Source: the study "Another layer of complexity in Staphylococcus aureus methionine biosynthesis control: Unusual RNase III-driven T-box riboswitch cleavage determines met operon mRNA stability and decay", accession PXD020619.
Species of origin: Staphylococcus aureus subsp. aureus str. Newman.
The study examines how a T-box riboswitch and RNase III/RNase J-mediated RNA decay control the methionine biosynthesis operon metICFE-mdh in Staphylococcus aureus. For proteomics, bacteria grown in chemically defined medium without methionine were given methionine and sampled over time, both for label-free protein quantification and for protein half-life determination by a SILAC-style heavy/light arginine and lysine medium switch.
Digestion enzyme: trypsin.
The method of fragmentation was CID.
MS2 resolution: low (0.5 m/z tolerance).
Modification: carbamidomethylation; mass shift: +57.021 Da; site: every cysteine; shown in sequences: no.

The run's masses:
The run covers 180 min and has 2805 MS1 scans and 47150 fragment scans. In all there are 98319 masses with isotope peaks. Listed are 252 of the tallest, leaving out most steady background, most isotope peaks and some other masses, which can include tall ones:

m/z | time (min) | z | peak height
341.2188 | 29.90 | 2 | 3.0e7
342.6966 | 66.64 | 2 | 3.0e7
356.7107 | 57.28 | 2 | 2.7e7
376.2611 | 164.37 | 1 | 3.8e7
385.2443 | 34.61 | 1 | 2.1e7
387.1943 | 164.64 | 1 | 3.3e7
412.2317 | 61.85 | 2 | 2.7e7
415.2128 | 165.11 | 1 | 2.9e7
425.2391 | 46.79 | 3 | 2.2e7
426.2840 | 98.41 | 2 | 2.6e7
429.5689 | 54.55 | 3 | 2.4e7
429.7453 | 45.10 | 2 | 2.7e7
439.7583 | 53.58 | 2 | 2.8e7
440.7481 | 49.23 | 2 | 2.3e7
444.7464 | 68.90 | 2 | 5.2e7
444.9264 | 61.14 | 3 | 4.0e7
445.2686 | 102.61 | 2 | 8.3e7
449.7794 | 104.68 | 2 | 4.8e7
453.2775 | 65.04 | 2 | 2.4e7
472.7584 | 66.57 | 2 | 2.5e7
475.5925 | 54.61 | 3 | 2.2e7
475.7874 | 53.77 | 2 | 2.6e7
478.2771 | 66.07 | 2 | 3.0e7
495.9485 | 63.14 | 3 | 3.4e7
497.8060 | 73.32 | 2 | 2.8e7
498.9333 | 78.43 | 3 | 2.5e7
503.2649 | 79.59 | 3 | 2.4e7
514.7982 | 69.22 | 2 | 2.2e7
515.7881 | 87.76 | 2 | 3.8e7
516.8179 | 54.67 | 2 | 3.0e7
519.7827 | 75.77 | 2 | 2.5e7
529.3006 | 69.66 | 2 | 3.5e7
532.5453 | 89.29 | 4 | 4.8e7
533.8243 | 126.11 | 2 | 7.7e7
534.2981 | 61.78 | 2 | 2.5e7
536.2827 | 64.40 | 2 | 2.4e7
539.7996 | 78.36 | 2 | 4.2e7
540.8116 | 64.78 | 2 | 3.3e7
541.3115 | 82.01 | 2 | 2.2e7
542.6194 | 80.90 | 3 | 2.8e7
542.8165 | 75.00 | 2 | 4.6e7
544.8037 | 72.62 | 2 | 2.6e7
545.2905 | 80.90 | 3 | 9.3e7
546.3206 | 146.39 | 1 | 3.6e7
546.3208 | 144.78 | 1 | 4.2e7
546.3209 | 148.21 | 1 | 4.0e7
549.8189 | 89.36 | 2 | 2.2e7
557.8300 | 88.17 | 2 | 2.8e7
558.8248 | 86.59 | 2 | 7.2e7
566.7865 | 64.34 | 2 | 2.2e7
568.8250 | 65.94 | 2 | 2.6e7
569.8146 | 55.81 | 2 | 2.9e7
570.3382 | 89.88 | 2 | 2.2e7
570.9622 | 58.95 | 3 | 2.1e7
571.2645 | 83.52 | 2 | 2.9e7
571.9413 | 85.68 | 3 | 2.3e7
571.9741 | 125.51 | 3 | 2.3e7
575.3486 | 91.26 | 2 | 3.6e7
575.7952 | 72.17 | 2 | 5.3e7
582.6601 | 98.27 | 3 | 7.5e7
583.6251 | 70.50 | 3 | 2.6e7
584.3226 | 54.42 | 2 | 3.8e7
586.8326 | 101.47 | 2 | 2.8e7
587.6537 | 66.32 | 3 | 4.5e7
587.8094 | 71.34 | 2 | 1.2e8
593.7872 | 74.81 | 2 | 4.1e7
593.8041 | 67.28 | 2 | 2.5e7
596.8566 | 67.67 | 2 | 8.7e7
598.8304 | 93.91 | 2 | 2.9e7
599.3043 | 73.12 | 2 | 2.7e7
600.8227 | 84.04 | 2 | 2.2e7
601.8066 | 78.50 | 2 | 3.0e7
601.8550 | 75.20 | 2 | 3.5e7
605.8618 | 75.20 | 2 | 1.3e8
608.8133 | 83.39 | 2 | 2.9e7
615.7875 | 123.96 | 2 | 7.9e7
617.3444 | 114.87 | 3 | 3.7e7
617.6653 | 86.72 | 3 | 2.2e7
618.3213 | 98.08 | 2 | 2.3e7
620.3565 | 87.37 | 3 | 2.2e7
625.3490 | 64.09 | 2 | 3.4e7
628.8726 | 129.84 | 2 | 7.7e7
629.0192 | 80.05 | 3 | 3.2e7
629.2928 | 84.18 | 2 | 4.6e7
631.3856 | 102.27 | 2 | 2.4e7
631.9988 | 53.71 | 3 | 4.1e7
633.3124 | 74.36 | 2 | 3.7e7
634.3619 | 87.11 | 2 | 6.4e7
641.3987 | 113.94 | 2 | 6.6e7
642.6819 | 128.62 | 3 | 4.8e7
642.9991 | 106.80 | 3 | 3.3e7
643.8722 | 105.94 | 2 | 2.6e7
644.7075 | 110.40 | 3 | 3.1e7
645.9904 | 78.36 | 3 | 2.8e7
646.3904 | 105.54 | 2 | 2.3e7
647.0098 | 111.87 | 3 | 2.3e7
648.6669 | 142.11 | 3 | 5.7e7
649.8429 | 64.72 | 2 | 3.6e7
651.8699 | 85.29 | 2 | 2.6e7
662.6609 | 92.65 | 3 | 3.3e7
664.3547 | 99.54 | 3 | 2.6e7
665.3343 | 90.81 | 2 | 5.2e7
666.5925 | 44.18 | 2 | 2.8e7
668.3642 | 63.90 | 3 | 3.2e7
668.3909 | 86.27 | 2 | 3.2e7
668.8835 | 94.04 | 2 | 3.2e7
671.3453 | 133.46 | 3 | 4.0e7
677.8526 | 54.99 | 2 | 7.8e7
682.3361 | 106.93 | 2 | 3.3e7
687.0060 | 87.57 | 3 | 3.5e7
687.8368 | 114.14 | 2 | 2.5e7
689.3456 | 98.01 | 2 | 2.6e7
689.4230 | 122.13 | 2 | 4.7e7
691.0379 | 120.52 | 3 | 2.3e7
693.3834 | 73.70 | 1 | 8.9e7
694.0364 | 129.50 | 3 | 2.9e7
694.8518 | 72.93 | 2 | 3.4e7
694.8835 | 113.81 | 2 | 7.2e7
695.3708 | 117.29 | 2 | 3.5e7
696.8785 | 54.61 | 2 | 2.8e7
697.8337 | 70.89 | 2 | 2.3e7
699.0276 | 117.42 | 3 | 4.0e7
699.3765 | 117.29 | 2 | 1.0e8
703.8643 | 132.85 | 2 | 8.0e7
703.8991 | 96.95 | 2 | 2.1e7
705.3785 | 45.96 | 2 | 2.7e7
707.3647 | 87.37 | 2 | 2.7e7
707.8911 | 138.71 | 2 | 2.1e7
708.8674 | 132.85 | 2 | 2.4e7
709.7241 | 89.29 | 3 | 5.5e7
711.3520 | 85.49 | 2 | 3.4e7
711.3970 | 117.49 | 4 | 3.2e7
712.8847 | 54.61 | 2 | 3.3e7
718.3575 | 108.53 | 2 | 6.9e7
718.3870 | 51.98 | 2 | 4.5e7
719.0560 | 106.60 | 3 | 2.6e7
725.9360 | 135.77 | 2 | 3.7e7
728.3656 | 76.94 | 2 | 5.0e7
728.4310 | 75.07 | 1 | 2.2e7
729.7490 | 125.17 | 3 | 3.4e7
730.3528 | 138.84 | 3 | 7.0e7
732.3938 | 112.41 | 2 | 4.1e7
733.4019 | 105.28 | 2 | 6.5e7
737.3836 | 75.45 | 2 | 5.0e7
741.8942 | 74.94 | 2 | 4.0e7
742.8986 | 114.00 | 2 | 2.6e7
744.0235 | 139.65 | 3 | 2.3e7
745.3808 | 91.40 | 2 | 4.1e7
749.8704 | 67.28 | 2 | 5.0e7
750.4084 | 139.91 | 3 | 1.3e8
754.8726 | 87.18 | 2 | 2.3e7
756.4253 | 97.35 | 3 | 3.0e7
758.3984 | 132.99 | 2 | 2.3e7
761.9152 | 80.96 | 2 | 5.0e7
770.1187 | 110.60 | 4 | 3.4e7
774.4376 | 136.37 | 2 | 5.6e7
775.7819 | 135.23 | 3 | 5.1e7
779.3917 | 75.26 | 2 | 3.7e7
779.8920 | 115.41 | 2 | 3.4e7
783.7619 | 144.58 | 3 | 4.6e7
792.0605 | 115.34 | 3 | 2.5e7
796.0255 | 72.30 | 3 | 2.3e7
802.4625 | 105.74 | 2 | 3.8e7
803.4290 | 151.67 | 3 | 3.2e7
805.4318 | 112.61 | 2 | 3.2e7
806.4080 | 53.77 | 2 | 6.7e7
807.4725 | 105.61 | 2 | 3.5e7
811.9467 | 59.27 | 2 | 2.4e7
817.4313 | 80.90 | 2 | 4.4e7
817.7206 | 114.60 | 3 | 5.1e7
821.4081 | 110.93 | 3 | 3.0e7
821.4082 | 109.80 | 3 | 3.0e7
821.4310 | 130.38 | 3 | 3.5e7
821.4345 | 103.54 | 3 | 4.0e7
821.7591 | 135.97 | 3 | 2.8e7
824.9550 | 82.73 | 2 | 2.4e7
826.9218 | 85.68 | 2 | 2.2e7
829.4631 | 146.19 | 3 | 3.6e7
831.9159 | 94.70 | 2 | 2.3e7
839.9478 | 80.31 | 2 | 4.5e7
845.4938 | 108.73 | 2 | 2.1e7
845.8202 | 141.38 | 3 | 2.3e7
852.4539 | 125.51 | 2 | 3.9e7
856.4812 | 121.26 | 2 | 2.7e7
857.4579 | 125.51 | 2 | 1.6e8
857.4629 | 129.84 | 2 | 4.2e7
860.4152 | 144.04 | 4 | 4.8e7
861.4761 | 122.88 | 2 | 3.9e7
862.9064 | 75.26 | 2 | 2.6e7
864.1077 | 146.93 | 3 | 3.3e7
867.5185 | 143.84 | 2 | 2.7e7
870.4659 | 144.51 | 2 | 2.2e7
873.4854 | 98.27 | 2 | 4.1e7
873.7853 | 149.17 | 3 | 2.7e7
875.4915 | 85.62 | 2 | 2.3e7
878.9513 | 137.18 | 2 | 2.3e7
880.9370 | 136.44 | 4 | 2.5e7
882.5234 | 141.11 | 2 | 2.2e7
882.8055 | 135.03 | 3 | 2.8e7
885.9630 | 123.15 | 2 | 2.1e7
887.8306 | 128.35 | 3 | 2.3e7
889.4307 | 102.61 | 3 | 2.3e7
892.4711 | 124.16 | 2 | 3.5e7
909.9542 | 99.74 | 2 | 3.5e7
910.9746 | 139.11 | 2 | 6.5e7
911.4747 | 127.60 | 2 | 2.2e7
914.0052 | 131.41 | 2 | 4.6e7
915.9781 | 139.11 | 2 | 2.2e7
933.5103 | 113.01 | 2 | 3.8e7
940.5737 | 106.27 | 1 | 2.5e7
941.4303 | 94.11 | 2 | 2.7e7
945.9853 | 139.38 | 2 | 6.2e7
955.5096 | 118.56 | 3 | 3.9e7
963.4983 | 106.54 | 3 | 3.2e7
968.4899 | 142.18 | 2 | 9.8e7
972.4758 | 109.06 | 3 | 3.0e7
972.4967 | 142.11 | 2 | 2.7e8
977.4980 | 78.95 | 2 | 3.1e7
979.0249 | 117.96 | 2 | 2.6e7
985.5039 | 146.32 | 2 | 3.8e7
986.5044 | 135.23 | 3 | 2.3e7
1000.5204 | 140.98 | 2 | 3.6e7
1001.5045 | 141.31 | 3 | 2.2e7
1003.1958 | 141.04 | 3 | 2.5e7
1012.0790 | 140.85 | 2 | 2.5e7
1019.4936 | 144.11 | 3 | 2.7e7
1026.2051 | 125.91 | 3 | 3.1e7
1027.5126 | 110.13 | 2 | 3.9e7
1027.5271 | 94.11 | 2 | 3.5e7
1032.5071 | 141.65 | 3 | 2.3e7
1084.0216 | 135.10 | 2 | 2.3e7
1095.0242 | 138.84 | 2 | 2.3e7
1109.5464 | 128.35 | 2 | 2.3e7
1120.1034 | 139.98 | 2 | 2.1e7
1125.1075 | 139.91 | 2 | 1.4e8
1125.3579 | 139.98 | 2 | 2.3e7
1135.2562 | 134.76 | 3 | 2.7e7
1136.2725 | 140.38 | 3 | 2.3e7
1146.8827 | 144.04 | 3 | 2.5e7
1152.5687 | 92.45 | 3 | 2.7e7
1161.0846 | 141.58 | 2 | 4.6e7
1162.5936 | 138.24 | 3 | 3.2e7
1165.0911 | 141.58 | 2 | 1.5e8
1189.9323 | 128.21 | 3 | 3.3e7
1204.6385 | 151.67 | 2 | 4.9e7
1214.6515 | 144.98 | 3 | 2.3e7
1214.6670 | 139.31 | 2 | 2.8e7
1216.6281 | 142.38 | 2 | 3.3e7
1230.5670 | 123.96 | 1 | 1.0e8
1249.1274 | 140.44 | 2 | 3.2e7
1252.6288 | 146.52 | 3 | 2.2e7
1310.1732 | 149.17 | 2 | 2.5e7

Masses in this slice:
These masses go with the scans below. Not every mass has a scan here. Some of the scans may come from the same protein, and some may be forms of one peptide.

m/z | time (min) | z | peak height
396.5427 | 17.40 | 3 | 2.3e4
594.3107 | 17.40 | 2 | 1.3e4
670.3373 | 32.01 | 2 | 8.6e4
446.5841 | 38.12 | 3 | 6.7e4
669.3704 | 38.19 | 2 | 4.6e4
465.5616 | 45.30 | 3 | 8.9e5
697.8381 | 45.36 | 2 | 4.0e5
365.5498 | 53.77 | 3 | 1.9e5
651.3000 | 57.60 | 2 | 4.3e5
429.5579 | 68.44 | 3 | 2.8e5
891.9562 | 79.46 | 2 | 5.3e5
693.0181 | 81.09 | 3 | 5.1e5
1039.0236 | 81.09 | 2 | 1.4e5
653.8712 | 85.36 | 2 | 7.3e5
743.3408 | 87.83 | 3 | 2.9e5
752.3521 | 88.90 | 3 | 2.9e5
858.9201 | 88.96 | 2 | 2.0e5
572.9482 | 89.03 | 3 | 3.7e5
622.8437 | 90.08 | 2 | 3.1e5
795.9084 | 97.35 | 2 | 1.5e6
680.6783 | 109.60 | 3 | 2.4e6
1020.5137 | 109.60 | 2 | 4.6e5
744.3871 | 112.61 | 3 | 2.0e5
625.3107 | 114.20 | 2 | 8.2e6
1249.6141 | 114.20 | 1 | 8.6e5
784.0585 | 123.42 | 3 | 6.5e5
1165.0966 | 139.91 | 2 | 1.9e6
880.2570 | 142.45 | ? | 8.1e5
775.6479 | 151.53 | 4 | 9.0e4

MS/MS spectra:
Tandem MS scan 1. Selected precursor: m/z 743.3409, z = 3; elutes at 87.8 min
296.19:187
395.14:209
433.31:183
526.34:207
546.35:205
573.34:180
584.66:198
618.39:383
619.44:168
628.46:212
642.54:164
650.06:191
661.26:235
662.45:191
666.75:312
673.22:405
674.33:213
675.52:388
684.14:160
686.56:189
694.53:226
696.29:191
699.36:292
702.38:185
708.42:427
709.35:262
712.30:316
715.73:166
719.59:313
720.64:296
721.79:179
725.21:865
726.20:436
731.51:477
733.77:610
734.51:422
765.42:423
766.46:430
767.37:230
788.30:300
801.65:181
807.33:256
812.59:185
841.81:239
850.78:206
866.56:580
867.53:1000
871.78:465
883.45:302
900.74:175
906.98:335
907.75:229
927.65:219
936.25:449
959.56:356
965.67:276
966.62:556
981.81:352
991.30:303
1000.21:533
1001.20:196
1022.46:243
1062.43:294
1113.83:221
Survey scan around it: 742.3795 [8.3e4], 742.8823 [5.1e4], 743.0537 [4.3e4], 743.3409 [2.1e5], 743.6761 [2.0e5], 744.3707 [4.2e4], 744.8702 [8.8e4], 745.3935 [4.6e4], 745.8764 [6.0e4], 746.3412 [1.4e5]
Likeliest peptide: NDQQESNEDK[+8.0142]DELELFTR[+10.0083], 0.99
Protein: Cell division protein DivIB (ftsQ, A0A0H3KCB3)
Explained peaks:
1000.21 y16^2
871.78 y14^2
936.25 y15^2
675.52 y5
788.30 y6 or a7
807.33 y13^2
1022.46 b17^2
841.81 b14^2
546.35 y4
702.38 b6
433.31 y3
642.54 y10^2

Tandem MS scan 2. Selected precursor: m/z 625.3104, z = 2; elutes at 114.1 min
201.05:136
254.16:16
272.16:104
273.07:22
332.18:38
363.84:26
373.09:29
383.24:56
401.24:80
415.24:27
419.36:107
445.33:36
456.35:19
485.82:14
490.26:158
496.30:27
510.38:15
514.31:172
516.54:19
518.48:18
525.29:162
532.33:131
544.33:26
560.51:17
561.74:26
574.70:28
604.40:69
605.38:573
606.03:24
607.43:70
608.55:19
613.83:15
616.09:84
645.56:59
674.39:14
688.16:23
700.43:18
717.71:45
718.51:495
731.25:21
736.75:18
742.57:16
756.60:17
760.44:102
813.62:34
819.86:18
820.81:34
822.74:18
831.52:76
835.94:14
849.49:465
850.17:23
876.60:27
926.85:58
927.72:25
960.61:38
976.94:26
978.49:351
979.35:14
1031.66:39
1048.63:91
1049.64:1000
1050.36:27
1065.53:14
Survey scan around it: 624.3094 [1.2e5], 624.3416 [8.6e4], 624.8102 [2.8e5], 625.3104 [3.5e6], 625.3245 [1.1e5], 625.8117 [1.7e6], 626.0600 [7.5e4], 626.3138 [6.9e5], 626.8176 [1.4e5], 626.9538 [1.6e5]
Likeliest peptide: TVAEMIDAFSR[+10.0083], 0.99
Protein: 1,4-dihydroxy-2-naphthoyl-CoA synthase (menB, Q99V48)
Explained peaks:
1049.64 y9
605.38 y5
718.51 y6
849.49 y7
978.49 y8
514.31 b5-18
525.29 y9^2
490.26 y4
201.05 b2
532.33 b5
419.36 y3
272.16 y2 or b3
760.44 b7
616.09 prec-18^2
401.24 b4
645.56 b6
383.24 b4-18
1031.66 y9-18
813.62 b8-18
979.35 y8 M+1

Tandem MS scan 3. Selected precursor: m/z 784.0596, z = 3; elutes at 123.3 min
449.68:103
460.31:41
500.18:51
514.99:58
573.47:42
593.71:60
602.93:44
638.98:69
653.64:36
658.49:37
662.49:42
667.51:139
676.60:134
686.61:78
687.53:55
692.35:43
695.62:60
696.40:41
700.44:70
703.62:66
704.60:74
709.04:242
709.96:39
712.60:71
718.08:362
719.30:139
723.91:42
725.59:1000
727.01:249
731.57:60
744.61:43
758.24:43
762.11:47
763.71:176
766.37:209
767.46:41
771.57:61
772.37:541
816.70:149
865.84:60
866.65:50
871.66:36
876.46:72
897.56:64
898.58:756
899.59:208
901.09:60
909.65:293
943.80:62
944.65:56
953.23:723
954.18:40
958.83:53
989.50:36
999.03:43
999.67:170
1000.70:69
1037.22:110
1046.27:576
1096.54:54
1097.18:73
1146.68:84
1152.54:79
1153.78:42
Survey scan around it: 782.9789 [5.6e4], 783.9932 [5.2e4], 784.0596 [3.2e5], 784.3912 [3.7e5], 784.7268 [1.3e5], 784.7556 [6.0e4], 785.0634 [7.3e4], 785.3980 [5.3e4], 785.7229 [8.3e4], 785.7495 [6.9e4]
Likeliest peptide: TGTWSSVSHFNFTPDLITFGK[+8.0142], 0.99
Protein: (S)-3-amino-2-methylpropionate transaminase (NWMN_2501, A0A0H3KF96)
Explained peaks:
898.58 y8
953.23 y17^2
1046.27 y18^2
718.08 b13-18^2
909.65 y16^2
727.01 b13^2
766.37 b14-18^2
899.59 y8 M+1
999.67 y9
816.70 y14^2
667.51 b12-18^2
676.60 b12^2
1037.22 y18-18^2
449.68 y8^2
1146.68 y10
686.61 y6
704.60 y12^2
1000.70 y9 M+1
602.93 b11^2
573.47 y5
460.31 y4

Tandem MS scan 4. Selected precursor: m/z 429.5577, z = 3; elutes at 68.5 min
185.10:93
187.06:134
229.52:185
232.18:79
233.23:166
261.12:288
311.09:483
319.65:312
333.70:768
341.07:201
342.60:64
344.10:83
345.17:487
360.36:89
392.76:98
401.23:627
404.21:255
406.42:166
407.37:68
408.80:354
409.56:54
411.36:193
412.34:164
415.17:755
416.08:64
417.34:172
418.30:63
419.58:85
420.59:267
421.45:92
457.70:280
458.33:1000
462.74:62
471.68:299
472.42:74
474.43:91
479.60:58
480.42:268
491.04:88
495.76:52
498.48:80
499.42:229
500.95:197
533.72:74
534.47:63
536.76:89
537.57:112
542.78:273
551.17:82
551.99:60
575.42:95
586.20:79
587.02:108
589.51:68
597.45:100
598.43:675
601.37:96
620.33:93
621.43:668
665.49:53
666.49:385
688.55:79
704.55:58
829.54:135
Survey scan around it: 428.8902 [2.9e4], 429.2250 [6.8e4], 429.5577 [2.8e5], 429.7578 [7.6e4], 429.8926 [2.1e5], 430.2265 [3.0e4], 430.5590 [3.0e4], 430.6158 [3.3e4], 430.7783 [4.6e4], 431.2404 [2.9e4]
Likeliest peptide: AR[+10.0083]EIWYLCR[+10.0083], 0.99
Protein: 1,4-dihydroxy-2-naphthoyl-CoA synthase (menB, Q99V48)
Explained peaks:
458.33 y3
333.70 b5^2
415.17 b6^2
621.43 y4
345.17 y2
311.09 y4^2
666.49 b5
480.42 b4
404.21 y5^2
829.54 b6
185.10 y1

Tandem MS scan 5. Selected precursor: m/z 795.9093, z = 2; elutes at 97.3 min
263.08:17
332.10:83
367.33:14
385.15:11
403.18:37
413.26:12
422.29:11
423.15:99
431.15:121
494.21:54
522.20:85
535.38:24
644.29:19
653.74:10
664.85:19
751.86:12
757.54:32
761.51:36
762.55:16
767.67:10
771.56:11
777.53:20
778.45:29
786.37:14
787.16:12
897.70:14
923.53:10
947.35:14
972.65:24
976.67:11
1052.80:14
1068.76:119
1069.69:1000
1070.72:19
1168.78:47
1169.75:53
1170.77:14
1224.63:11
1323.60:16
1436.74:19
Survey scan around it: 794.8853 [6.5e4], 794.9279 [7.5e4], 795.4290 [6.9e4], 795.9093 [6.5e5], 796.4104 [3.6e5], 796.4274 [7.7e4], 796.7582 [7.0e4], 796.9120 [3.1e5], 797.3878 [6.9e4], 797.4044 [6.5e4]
Likeliest peptide: FDCVPSQLNYVIK[+8.0142], 0.99
Protein: Transcriptional regulator CtsR (ctsR, Q99W81)
Explained peaks:
1069.69 y9
423.15 b3
522.20 b4
494.21 a4
1168.78 y10
757.54 y6
972.65 y8
535.38 y9^2
1070.72 y9 M+1
1436.74 b12
367.33 y3
1224.63 b10

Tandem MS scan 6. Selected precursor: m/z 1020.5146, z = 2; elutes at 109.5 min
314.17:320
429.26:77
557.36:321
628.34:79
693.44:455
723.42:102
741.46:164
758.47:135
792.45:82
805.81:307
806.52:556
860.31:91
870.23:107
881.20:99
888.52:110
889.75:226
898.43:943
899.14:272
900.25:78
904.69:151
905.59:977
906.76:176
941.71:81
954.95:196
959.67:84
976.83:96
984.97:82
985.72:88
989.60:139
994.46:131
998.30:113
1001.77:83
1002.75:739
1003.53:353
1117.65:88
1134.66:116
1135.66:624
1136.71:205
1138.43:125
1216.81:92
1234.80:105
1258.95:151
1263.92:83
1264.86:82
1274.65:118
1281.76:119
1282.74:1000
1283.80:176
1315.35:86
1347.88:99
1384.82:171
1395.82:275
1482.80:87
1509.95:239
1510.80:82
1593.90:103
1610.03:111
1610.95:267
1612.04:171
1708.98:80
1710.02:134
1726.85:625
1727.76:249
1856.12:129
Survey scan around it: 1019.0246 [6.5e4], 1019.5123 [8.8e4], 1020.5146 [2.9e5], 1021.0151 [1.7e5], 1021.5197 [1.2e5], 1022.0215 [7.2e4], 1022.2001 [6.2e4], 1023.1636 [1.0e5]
Likeliest peptide: MIGQTNLFDDVLK[+8.0142]QDER[+10.0083], 0.99
Protein: Uncharacterized protein (NWMN_1244, A0A0H3K8I0)
Explained peaks:
1282.74 y10
905.59 y7 or b8
898.43 y15^2
1726.85 b15
1135.66 y9
806.52 y6
693.44 y5
557.36 y4
314.17 y2
805.81 y13^2
1395.82 y11
1610.95 y13
1727.76 b15 M+1
1509.95 y12
1136.71 y9 M+1
1283.80 y10 M+1
1612.04 y13 M+1
741.46 b7-17
758.47 b7
1710.02 b15-17
1856.12 b16
888.52 b8-17
870.23 y14^2
1234.80 b11
1593.90 b14-18 or y13-17
1347.88 b12
1117.65 y9-18 or b10-18
1510.80 y12 M+1
1708.98 b15-18
628.34 b6-17
429.26 y3

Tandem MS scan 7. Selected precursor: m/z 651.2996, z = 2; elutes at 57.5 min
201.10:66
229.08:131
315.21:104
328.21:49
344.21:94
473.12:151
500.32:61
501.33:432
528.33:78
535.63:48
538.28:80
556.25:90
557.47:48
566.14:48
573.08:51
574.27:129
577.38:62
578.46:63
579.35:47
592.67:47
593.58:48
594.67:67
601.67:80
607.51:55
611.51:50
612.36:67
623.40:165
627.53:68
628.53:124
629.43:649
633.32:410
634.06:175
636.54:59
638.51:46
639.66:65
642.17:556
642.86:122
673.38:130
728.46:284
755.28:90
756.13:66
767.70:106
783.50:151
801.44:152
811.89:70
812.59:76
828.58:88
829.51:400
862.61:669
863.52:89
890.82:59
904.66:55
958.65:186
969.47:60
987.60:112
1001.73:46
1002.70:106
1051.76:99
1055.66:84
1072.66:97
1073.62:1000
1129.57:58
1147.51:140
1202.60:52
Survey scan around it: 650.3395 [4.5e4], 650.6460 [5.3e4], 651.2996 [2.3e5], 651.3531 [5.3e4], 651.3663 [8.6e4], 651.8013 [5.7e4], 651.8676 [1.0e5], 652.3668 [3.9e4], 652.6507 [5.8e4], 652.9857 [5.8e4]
Likeliest peptide: VEDETVQWCK[+8.0142], 0.99
Protein: 1,4-dihydroxy-2-naphthoyl-CoA synthase (menB, Q99V48)
Explained peaks:
1073.62 y8
629.43 y4
642.17 prec-18^2
501.33 y3
829.51 y6
728.46 y5
958.65 y7
801.44 b7
783.50 b7-18
473.12 b4
1147.51 b9
229.08 b2
673.38 b6
574.27 b5
987.60 b8
315.21 y2
344.21 b3
556.25 b5-18
528.33 y8-18^2
612.36 y4-17
969.47 b8-18
1129.57 b9-18
1202.60 y9

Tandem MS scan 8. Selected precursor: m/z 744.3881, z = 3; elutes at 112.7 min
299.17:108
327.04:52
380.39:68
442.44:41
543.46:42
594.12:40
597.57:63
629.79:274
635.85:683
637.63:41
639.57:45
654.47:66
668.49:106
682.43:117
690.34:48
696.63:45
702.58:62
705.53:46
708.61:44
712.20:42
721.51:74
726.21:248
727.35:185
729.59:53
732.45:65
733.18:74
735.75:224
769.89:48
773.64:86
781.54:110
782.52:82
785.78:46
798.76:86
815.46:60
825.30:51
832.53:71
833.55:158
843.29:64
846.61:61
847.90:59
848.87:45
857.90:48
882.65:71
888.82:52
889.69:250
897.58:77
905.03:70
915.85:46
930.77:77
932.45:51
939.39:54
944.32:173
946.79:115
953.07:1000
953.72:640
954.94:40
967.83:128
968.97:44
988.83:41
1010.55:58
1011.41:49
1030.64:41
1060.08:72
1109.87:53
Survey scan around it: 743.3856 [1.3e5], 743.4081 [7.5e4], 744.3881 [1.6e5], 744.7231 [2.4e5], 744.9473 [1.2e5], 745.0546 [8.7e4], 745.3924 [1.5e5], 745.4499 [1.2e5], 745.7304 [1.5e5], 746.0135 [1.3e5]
Likeliest peptide: YYPLVIDHGYGATLVDIEGK[+8.0142], 0.90
Protein: (S)-3-amino-2-methylpropionate transaminase (NWMN_2501, A0A0H3KF96)
Explained peaks:
953.07 y18^2
635.85 y18^3
953.72 y9
889.69 b16^2
726.21 b13^2
944.32 y18-18^2
781.54 y7
299.17 a2
668.49 y6
798.76 y15^2
773.64 b14-18^2
882.65 y8

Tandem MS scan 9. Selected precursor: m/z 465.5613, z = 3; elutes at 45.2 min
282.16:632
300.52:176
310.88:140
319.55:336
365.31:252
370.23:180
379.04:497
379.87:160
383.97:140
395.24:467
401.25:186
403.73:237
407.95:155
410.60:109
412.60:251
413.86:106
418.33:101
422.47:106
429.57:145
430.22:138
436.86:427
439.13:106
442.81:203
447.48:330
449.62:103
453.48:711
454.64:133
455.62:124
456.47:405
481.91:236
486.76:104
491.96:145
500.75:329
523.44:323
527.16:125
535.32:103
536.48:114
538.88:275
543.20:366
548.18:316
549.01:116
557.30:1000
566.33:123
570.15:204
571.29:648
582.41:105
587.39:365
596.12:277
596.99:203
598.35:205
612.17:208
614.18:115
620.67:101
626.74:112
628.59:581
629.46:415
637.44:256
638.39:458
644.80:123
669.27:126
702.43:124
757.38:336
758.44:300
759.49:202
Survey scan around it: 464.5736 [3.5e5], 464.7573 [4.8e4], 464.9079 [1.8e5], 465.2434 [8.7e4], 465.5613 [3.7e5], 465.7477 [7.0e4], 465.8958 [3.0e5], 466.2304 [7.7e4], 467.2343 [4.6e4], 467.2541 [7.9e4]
Likeliest peptide: GHGGYVGEDQIPR[+10.0083], 0.99
Protein: 1,4-dihydroxy-2-naphthoyl-CoA synthase (menB, Q99V48)
Explained peaks:
557.30 b11^2
571.29 b6
282.16 y2
379.04 b8^2
395.24 y3
638.39 y5
436.86 b9^2
757.38 b8
500.75 b10^2
523.44 y4
669.27 y12^2

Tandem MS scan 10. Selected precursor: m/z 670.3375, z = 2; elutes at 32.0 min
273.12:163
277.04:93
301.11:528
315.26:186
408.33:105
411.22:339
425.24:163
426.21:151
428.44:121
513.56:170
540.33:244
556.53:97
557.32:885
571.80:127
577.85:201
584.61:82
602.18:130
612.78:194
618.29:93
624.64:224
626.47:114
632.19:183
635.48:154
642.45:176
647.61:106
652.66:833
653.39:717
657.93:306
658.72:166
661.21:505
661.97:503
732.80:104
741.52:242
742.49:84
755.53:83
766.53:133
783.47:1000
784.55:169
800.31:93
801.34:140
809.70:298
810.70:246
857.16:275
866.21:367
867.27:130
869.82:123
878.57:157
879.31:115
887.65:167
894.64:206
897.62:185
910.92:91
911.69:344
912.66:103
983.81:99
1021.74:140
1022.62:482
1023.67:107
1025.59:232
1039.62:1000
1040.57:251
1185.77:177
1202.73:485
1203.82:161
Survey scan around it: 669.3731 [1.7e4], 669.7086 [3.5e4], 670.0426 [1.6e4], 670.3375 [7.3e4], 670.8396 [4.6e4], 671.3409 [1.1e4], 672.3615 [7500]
Likeliest peptide: HYQQLINQCK[+8.0142], 0.99
Protein: Uncharacterized protein (NWMN_1314, A0A0H3K826)
Explained peaks:
1039.62 y8
783.47 y6
557.32 y4 or b4
653.39 b5-17 or y5-17
301.11 b2
661.21 prec-18^2
1202.73 y9
1022.62 y8-17
911.69 y7
411.22 b3-18
1040.57 y8 M+1
540.33 b4-17 or y4-17
1025.59 b8
315.26 y2
897.62 b7
784.55 y6 M+1
425.24 y3-18
273.12 a2
1203.82 y9 M+1
766.53 b6-17 or y6-17
1023.67 y8-17 M+1
912.66 y7 M+1
755.53 a6

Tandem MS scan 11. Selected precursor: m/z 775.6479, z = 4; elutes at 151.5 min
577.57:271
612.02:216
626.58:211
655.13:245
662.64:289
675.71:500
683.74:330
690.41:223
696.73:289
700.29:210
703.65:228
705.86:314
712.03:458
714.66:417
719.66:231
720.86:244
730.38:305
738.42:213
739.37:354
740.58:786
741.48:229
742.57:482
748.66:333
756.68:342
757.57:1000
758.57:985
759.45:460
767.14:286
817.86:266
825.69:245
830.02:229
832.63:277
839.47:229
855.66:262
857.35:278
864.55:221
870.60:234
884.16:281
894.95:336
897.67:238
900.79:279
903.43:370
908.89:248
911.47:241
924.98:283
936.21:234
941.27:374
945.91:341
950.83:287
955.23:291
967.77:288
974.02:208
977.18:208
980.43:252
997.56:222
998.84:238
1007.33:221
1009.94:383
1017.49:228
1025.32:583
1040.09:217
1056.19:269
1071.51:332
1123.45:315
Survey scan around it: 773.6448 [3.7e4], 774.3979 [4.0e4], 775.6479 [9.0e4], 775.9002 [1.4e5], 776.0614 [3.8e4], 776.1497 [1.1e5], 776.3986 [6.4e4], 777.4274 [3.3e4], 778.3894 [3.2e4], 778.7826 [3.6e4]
Likeliest peptide: not identified

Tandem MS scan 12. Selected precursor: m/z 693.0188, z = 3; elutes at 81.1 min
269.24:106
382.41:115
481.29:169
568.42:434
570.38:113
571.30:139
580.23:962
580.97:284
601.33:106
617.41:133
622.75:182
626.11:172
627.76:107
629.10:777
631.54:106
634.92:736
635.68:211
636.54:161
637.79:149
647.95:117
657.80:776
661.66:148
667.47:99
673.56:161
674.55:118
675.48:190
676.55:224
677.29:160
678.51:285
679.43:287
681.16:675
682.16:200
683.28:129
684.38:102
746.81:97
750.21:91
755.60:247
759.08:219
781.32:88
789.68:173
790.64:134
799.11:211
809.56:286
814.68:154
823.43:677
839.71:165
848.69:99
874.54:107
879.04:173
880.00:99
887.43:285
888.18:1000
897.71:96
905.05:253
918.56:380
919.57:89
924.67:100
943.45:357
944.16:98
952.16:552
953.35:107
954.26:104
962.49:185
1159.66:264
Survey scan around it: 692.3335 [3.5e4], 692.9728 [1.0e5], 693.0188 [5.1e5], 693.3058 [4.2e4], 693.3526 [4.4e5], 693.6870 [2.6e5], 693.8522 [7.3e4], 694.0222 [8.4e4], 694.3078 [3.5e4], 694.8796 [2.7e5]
Likeliest peptide: SSQEENQAK[+8.0142]EELQSVLNK[+8.0142], 0.99
Protein: Cell division protein DivIB (ftsQ, A0A0H3KCB3)
Explained peaks:
888.18 y15^2
629.10 y11-18^2 or y16-18^3
634.92 b11^2
823.43 y14^2
952.16 y16^2
568.42 y5
679.43 y6-17
809.56 y7
678.51 y6-18
905.05 b16^2
755.60 b13^2
759.08 y13^2
799.11 b14^2
675.48 b6
481.29 y4
637.79 y11^2
382.41 y3
570.38 b10^2
874.54 b8
269.24 y2
848.69 b15^2

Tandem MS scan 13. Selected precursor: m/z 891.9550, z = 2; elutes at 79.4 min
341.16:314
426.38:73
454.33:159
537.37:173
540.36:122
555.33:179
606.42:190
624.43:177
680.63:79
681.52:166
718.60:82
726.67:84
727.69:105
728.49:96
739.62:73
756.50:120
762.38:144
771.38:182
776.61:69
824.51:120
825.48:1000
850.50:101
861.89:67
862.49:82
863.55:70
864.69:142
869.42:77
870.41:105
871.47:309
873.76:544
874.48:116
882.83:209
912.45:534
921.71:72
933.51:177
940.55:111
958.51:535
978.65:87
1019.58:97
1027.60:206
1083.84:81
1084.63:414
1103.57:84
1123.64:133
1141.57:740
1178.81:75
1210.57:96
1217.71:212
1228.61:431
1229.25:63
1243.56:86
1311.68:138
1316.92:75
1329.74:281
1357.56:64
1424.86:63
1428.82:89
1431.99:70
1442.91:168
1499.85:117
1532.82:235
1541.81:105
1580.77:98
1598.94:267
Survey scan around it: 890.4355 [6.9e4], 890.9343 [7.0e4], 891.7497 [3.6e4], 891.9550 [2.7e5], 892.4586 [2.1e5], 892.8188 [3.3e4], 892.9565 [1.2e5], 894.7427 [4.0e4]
Likeliest peptide: HLTDVNGIAGYEMQVK[+8.0142], 0.99
Protein: Glutamyl-aminopeptidase (NWMN_2354, A0A0H3KEZ7)
Explained peaks:
1141.57 b11
1532.82 y14
1217.71 y11
882.83 prec-18^2
624.43 y5-18
933.51 y8
1123.64 b11-18
850.50 b8
978.65 b10
1103.57 y10
862.49 y7
680.63 b6
1316.92 y12
921.71 b9
1431.99 y13

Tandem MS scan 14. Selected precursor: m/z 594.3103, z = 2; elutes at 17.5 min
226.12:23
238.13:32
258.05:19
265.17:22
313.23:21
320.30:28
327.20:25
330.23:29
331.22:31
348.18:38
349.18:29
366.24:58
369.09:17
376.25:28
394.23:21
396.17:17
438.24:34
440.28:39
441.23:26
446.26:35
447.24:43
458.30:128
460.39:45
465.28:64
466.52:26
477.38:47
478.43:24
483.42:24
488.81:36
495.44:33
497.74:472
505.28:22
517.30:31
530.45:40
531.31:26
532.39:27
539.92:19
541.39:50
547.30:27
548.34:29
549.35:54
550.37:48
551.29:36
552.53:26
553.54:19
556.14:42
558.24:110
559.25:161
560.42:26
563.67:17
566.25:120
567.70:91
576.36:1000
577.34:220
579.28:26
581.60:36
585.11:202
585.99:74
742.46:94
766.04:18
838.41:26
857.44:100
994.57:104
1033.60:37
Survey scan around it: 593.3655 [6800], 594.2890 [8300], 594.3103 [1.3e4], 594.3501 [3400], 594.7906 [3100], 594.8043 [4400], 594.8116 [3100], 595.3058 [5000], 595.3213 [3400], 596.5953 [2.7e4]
Likeliest peptide: GK[+8.0142]HDWTQTAK[+8.0142], 0.99
Protein: Uncharacterized protein (NWMN_1244, A0A0H3K8I0)
Explained peaks:
497.74 y8^2
585.11 prec-18^2
566.25 y9^2
994.57 y8
857.44 y7
742.46 y6
1033.60 b9
446.26 b4
438.24 y4-17
331.22 b3
327.20 y3
226.12 y2
313.23 b3-18

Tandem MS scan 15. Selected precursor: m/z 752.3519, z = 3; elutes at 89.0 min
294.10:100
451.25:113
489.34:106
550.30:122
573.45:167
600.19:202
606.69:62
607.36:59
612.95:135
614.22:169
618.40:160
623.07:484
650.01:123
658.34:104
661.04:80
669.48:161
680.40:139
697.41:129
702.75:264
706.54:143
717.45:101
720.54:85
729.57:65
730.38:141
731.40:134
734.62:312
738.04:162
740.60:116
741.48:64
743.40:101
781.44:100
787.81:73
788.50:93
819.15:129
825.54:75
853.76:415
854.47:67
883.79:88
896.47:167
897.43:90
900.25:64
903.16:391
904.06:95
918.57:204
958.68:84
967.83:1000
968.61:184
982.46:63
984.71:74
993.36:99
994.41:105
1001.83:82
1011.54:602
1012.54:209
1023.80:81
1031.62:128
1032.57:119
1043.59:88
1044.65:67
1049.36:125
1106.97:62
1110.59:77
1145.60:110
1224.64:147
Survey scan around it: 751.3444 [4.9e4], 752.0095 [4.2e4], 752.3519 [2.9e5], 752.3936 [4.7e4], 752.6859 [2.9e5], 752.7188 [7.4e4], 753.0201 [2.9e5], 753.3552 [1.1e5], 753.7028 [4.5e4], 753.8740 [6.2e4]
Likeliest peptide: YMHSNVSVLNVDDYENSIR, 0.99
Protein: Glutamyl-aminopeptidase (NWMN_2354, A0A0H3KEZ7)
Explained peaks:
1011.54 y8
623.07 b11^2
1012.54 y8 M+1
918.57 b8
573.45 b10^2
896.47 y7
738.04 b13^2
669.48 y11^2
618.40 y5
1224.64 y10
680.40 b12^2
612.95 y10^2
1031.62 b9
1145.60 b10
489.34 y4
781.44 y6
897.43 y7 M+1
1110.59 y9
984.71 b17^2

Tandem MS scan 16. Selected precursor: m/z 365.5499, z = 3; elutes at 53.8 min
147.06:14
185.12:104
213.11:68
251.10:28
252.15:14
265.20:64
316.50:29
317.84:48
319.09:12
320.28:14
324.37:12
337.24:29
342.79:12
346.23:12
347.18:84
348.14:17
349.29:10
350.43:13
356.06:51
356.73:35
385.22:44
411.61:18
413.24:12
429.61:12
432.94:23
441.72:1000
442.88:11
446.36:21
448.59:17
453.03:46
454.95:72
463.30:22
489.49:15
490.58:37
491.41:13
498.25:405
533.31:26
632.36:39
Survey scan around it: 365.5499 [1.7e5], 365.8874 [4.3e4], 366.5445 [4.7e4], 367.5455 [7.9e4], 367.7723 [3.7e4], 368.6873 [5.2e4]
Likeliest peptide: VLIHVSNFR[+10.0083], 0.99
Protein: Glycosyl transferase, group 1 family protein (NWMN_1369, A0A0H3K8K7)
Explained peaks:
441.72 y7^2
498.25 y8^2
185.12 y1
213.11 b2
385.22 y6^2
632.36 y5
533.31 y4
463.30 b4
446.36 y3

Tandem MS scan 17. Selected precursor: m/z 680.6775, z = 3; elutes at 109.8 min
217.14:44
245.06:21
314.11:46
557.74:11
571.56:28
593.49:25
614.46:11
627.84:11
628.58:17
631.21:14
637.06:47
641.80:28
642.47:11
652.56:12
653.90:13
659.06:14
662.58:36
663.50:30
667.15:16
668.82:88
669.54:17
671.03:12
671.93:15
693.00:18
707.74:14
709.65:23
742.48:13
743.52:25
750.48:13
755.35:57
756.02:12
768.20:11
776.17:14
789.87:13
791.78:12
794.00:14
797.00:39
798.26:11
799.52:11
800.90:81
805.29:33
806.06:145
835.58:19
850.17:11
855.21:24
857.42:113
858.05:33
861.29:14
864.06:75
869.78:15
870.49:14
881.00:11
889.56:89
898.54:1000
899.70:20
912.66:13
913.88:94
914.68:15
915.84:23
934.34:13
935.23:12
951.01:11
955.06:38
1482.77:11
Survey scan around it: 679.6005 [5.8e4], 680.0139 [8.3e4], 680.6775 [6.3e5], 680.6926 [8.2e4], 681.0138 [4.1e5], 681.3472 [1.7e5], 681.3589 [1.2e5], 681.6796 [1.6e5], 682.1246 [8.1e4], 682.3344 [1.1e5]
The same neutral mass as scan 6, at another charge and at about the same time. The peaks in common include that scan's y2, y13^2 and y15^2.
Likeliest peptide: MIGQTNLFDDVLK[+8.0142]QDER[+10.0083], 0.99
Protein: Uncharacterized protein (NWMN_1244, A0A0H3K8I0)
Explained peaks:
898.54 y15^2
806.06 y13^2
889.56 y15-18^2
864.06 b15^2
755.35 y12^2
637.06 y16^3
314.11 y2
217.14 a2
797.00 y13-18^2
955.06 y16^2
641.80 y10^2
245.06 b2

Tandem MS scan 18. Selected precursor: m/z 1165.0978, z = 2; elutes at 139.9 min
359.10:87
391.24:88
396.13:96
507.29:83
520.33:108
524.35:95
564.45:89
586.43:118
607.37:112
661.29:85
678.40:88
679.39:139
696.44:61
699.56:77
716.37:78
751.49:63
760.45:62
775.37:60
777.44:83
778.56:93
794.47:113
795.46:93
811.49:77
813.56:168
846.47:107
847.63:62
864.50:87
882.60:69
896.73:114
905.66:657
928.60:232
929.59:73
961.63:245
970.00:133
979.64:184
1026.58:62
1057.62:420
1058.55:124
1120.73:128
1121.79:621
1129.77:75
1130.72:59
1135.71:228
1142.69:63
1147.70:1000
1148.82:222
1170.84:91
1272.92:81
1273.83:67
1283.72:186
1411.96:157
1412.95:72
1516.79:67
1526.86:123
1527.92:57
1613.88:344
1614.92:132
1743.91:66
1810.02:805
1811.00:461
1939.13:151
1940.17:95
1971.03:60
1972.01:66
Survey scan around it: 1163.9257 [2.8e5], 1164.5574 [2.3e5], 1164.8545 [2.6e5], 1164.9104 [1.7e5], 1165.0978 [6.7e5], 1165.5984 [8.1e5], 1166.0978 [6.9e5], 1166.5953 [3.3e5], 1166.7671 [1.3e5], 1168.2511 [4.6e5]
Likeliest peptide: NYIEPVSDQIIEDNLGGIFGK[+8.0142], 0.99
Protein: Glutamyl-aminopeptidase (NWMN_2354, A0A0H3KEZ7)
Explained peaks:
1810.02 y17
905.66 y17^2
1811.00 y17 M+1
1057.62 y10
1613.88 y15
928.60 y9
1283.72 y12
813.56 y8
1411.96 y13
1939.13 y18
970.00 y18^2
1614.92 y15 M+1
1058.55 y10 M+1
1526.86 y14
586.43 y6
896.73 y17-18^2
520.33 b4
1940.17 y18 M+1
1170.84 y11
391.24 b3
716.37 b6
699.56 y7
929.59 y9 M+1
1412.95 y13 M+1
1516.79 b13
1972.01 b18 M+1
1743.91 b15
1142.69 b10-17
1026.58 y19^2
775.37 a7
1971.03 b18
1527.92 y14 M+1

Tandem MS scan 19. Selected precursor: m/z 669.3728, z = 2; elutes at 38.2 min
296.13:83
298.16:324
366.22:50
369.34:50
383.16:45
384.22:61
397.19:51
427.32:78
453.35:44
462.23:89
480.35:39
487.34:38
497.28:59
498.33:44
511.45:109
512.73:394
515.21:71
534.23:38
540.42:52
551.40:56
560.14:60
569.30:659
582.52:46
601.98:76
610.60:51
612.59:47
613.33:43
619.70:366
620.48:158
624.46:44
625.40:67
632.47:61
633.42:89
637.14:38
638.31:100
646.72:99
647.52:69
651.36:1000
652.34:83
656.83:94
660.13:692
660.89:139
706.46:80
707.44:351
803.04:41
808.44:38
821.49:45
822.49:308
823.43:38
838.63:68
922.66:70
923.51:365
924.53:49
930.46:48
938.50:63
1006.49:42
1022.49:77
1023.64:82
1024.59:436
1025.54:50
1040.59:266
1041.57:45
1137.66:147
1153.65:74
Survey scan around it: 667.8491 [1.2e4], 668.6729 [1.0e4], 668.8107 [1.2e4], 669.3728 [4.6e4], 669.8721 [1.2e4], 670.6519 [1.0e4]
Likeliest peptide: VTITTDSGK[+8.0142]EIR[+10.0083], 0.99
Protein: Glutamyl-aminopeptidase (NWMN_2354, A0A0H3KEZ7)
Explained peaks:
660.13 prec-18^2
569.30 y10^2
1024.59 y9
512.73 y9^2
619.70 y11^2
923.51 y8
707.44 y6
298.16 y2
822.49 y7
1040.59 b10
620.48 y5
1137.66 y10
462.23 y8^2
296.13 b3-18
1023.64 b10-17
427.32 y3
1022.49 b10-18
1153.65 b11
397.19 b4-18
1025.54 y9 M+1
924.53 y8 M+1
1041.57 b10 M+1
613.33 b6-18
1006.49 y9-18
823.43 y7 M+1

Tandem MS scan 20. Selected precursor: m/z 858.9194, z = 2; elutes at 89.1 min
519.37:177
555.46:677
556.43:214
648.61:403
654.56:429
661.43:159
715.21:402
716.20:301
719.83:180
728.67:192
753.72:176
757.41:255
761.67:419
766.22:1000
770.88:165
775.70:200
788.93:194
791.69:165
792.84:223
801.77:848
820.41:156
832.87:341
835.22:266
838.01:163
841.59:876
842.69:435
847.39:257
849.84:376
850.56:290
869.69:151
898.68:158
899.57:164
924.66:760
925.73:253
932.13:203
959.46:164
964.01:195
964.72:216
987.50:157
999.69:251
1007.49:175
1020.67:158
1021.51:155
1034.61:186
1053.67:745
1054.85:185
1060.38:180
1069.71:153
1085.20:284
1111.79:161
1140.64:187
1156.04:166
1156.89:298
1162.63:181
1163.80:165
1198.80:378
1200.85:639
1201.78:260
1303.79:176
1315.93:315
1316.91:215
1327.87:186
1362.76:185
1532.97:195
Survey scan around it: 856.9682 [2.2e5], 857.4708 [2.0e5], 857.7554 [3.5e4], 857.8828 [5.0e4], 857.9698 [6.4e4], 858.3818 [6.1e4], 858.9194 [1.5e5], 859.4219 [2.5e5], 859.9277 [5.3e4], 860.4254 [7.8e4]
Likeliest peptide: LFEESNEDVVEIQR[+10.0083], 0.99
Protein: Transcriptional regulator CtsR (ctsR, Q99W81)
Explained peaks:
555.46 y4
654.56 y5
1198.80 y10
849.84 prec-18^2
964.72 b8
556.43 y4 M+1
1532.97 b13
1327.87 y11
1162.63 b10
519.37 b4
753.72 y6
1163.80 b10 M+1
1111.79 y9

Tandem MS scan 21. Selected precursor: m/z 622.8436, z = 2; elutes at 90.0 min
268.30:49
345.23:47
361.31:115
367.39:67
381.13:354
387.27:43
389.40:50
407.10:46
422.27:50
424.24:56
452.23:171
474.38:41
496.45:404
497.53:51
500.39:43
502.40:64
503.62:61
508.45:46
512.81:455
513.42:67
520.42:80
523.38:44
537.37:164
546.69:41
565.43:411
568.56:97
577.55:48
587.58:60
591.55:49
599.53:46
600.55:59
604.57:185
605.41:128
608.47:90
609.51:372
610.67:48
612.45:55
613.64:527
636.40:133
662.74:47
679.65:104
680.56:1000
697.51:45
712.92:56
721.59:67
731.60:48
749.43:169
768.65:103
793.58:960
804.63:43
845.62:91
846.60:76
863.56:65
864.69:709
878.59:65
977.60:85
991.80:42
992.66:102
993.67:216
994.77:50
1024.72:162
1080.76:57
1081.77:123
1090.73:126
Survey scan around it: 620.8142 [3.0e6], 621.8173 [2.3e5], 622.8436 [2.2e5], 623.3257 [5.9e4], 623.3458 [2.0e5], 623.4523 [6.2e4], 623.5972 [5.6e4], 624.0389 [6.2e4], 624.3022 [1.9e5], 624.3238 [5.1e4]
Likeliest peptide: YGCALAIEVLK[+8.0142], 0.99
Protein: Glutamyl-aminopeptidase (NWMN_2354, A0A0H3KEZ7)
Explained peaks:
680.56 y6
793.58 y7
864.69 y8
613.64 prec-18^2
512.81 y9^2
565.43 b5
496.45 y4
609.51 y5
381.13 b3
452.23 b4
749.43 b7
537.37 a5
1024.72 y9
636.40 b6
1090.73 b10
1081.77 y10
977.60 b9
367.39 y3
878.59 b8
424.24 a4
497.53 y4 M+1
268.30 y2
591.55 y5-18
731.60 b7-18
610.67 y5 M+1

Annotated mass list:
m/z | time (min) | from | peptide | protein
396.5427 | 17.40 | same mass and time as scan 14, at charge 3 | GK[+8.0142]HDWTQTAK[+8.0142] | Uncharacterized protein (A0A0H3K8I0)
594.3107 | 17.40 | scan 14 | GK[+8.0142]HDWTQTAK[+8.0142] | Uncharacterized protein (A0A0H3K8I0)
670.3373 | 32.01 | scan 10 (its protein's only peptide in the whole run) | HYQQLINQCK[+8.0142] | Uncharacterized protein (A0A0H3K826) (rests on one peptide)
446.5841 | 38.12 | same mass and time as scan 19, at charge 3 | VTITTDSGK[+8.0142]EIR[+10.0083] | Glutamyl-aminopeptidase (A0A0H3KEZ7)
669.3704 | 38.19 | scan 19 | VTITTDSGK[+8.0142]EIR[+10.0083] | Glutamyl-aminopeptidase (A0A0H3KEZ7)
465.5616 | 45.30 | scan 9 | GHGGYVGEDQIPR[+10.0083] | menB
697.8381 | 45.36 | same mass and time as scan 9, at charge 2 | GHGGYVGEDQIPR[+10.0083] | menB
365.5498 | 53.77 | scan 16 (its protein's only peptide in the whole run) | VLIHVSNFR[+10.0083] | Glycosyl transferase, group 1 family protein (A0A0H3K8K7) (rests on one peptide)
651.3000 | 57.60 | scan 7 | VEDETVQWCK[+8.0142] | menB
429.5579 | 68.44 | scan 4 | AR[+10.0083]EIWYLCR[+10.0083] | menB
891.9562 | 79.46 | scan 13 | HLTDVNGIAGYEMQVK[+8.0142] | Glutamyl-aminopeptidase (A0A0H3KEZ7)
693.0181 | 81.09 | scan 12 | SSQEENQAK[+8.0142]EELQSVLNK[+8.0142] | ftsQ
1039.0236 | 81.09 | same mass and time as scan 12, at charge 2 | SSQEENQAK[+8.0142]EELQSVLNK[+8.0142] | ftsQ
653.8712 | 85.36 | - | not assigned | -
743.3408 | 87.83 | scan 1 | NDQQESNEDK[+8.0142]DELELFTR[+10.0083] | ftsQ
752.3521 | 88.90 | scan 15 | YMHSNVSVLNVDDYENSIR | Glutamyl-aminopeptidase (A0A0H3KEZ7)
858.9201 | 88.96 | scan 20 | LFEESNEDVVEIQR[+10.0083] | ctsR
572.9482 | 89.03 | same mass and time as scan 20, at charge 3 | LFEESNEDVVEIQR[+10.0083] | ctsR
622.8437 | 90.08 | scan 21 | YGCALAIEVLK[+8.0142] | Glutamyl-aminopeptidase (A0A0H3KEZ7)
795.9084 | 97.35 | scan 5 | FDCVPSQLNYVIK[+8.0142] | ctsR
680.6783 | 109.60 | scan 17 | MIGQTNLFDDVLK[+8.0142]QDER[+10.0083] | Uncharacterized protein (A0A0H3K8I0)
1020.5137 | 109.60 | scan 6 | MIGQTNLFDDVLK[+8.0142]QDER[+10.0083] | Uncharacterized protein (A0A0H3K8I0)
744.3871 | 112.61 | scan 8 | YYPLVIDHGYGATLVDIEGK[+8.0142] | (S)-3-amino-2-methylpropionate transaminase (A0A0H3KF96)
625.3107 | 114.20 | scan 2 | TVAEMIDAFSR[+10.0083] | menB
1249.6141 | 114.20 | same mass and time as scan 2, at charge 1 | TVAEMIDAFSR[+10.0083] | menB
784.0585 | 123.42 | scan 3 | TGTWSSVSHFNFTPDLITFGK[+8.0142] | (S)-3-amino-2-methylpropionate transaminase (A0A0H3KF96)
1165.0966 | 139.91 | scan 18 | NYIEPVSDQIIEDNLGGIFGK[+8.0142] | Glutamyl-aminopeptidase (A0A0H3KEZ7)
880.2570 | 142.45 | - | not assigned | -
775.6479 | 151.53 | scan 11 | not assigned | -

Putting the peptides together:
- Scans 1 and 12: 2 peptides of Cell division protein DivIB (ftsQ, A0A0H3KCB3). These scans cover residues 8-25 and 414-431 of its 440 residues.
- Scans 2, 4, 7 and 9: 4 peptides of 1,4-dihydroxy-2-naphthoyl-CoA synthase (menB, Q99V48). These scans cover residues 41-51, 81-93, 168-176 and 198-207 of its 273 residues.
- Scans 3 and 8: 2 peptides of (S)-3-amino-2-methylpropionate transaminase (NWMN_2501, A0A0H3KF96). These scans cover residues 35-54 and 268-288 of its 457 residues.
- Scans 5 and 20: 2 peptides of Transcriptional regulator CtsR (ctsR, Q99W81). These scans cover residues 15-28 and 35-47 of its 153 residues.
- Scans 6, 14 and 17: 2 peptides of Uncharacterized protein (NWMN_1244, A0A0H3K8I0). These scans cover residues 1-17 and 95-104 of its 104 residues.
- Scans 13, 15, 18, 19 and 21: 5 peptides of Glutamyl-aminopeptidase (NWMN_2354, A0A0H3KEZ7). These scans cover residues 10-25, 30-50, 100-111, 183-193 and 321-339 of its 358 residues.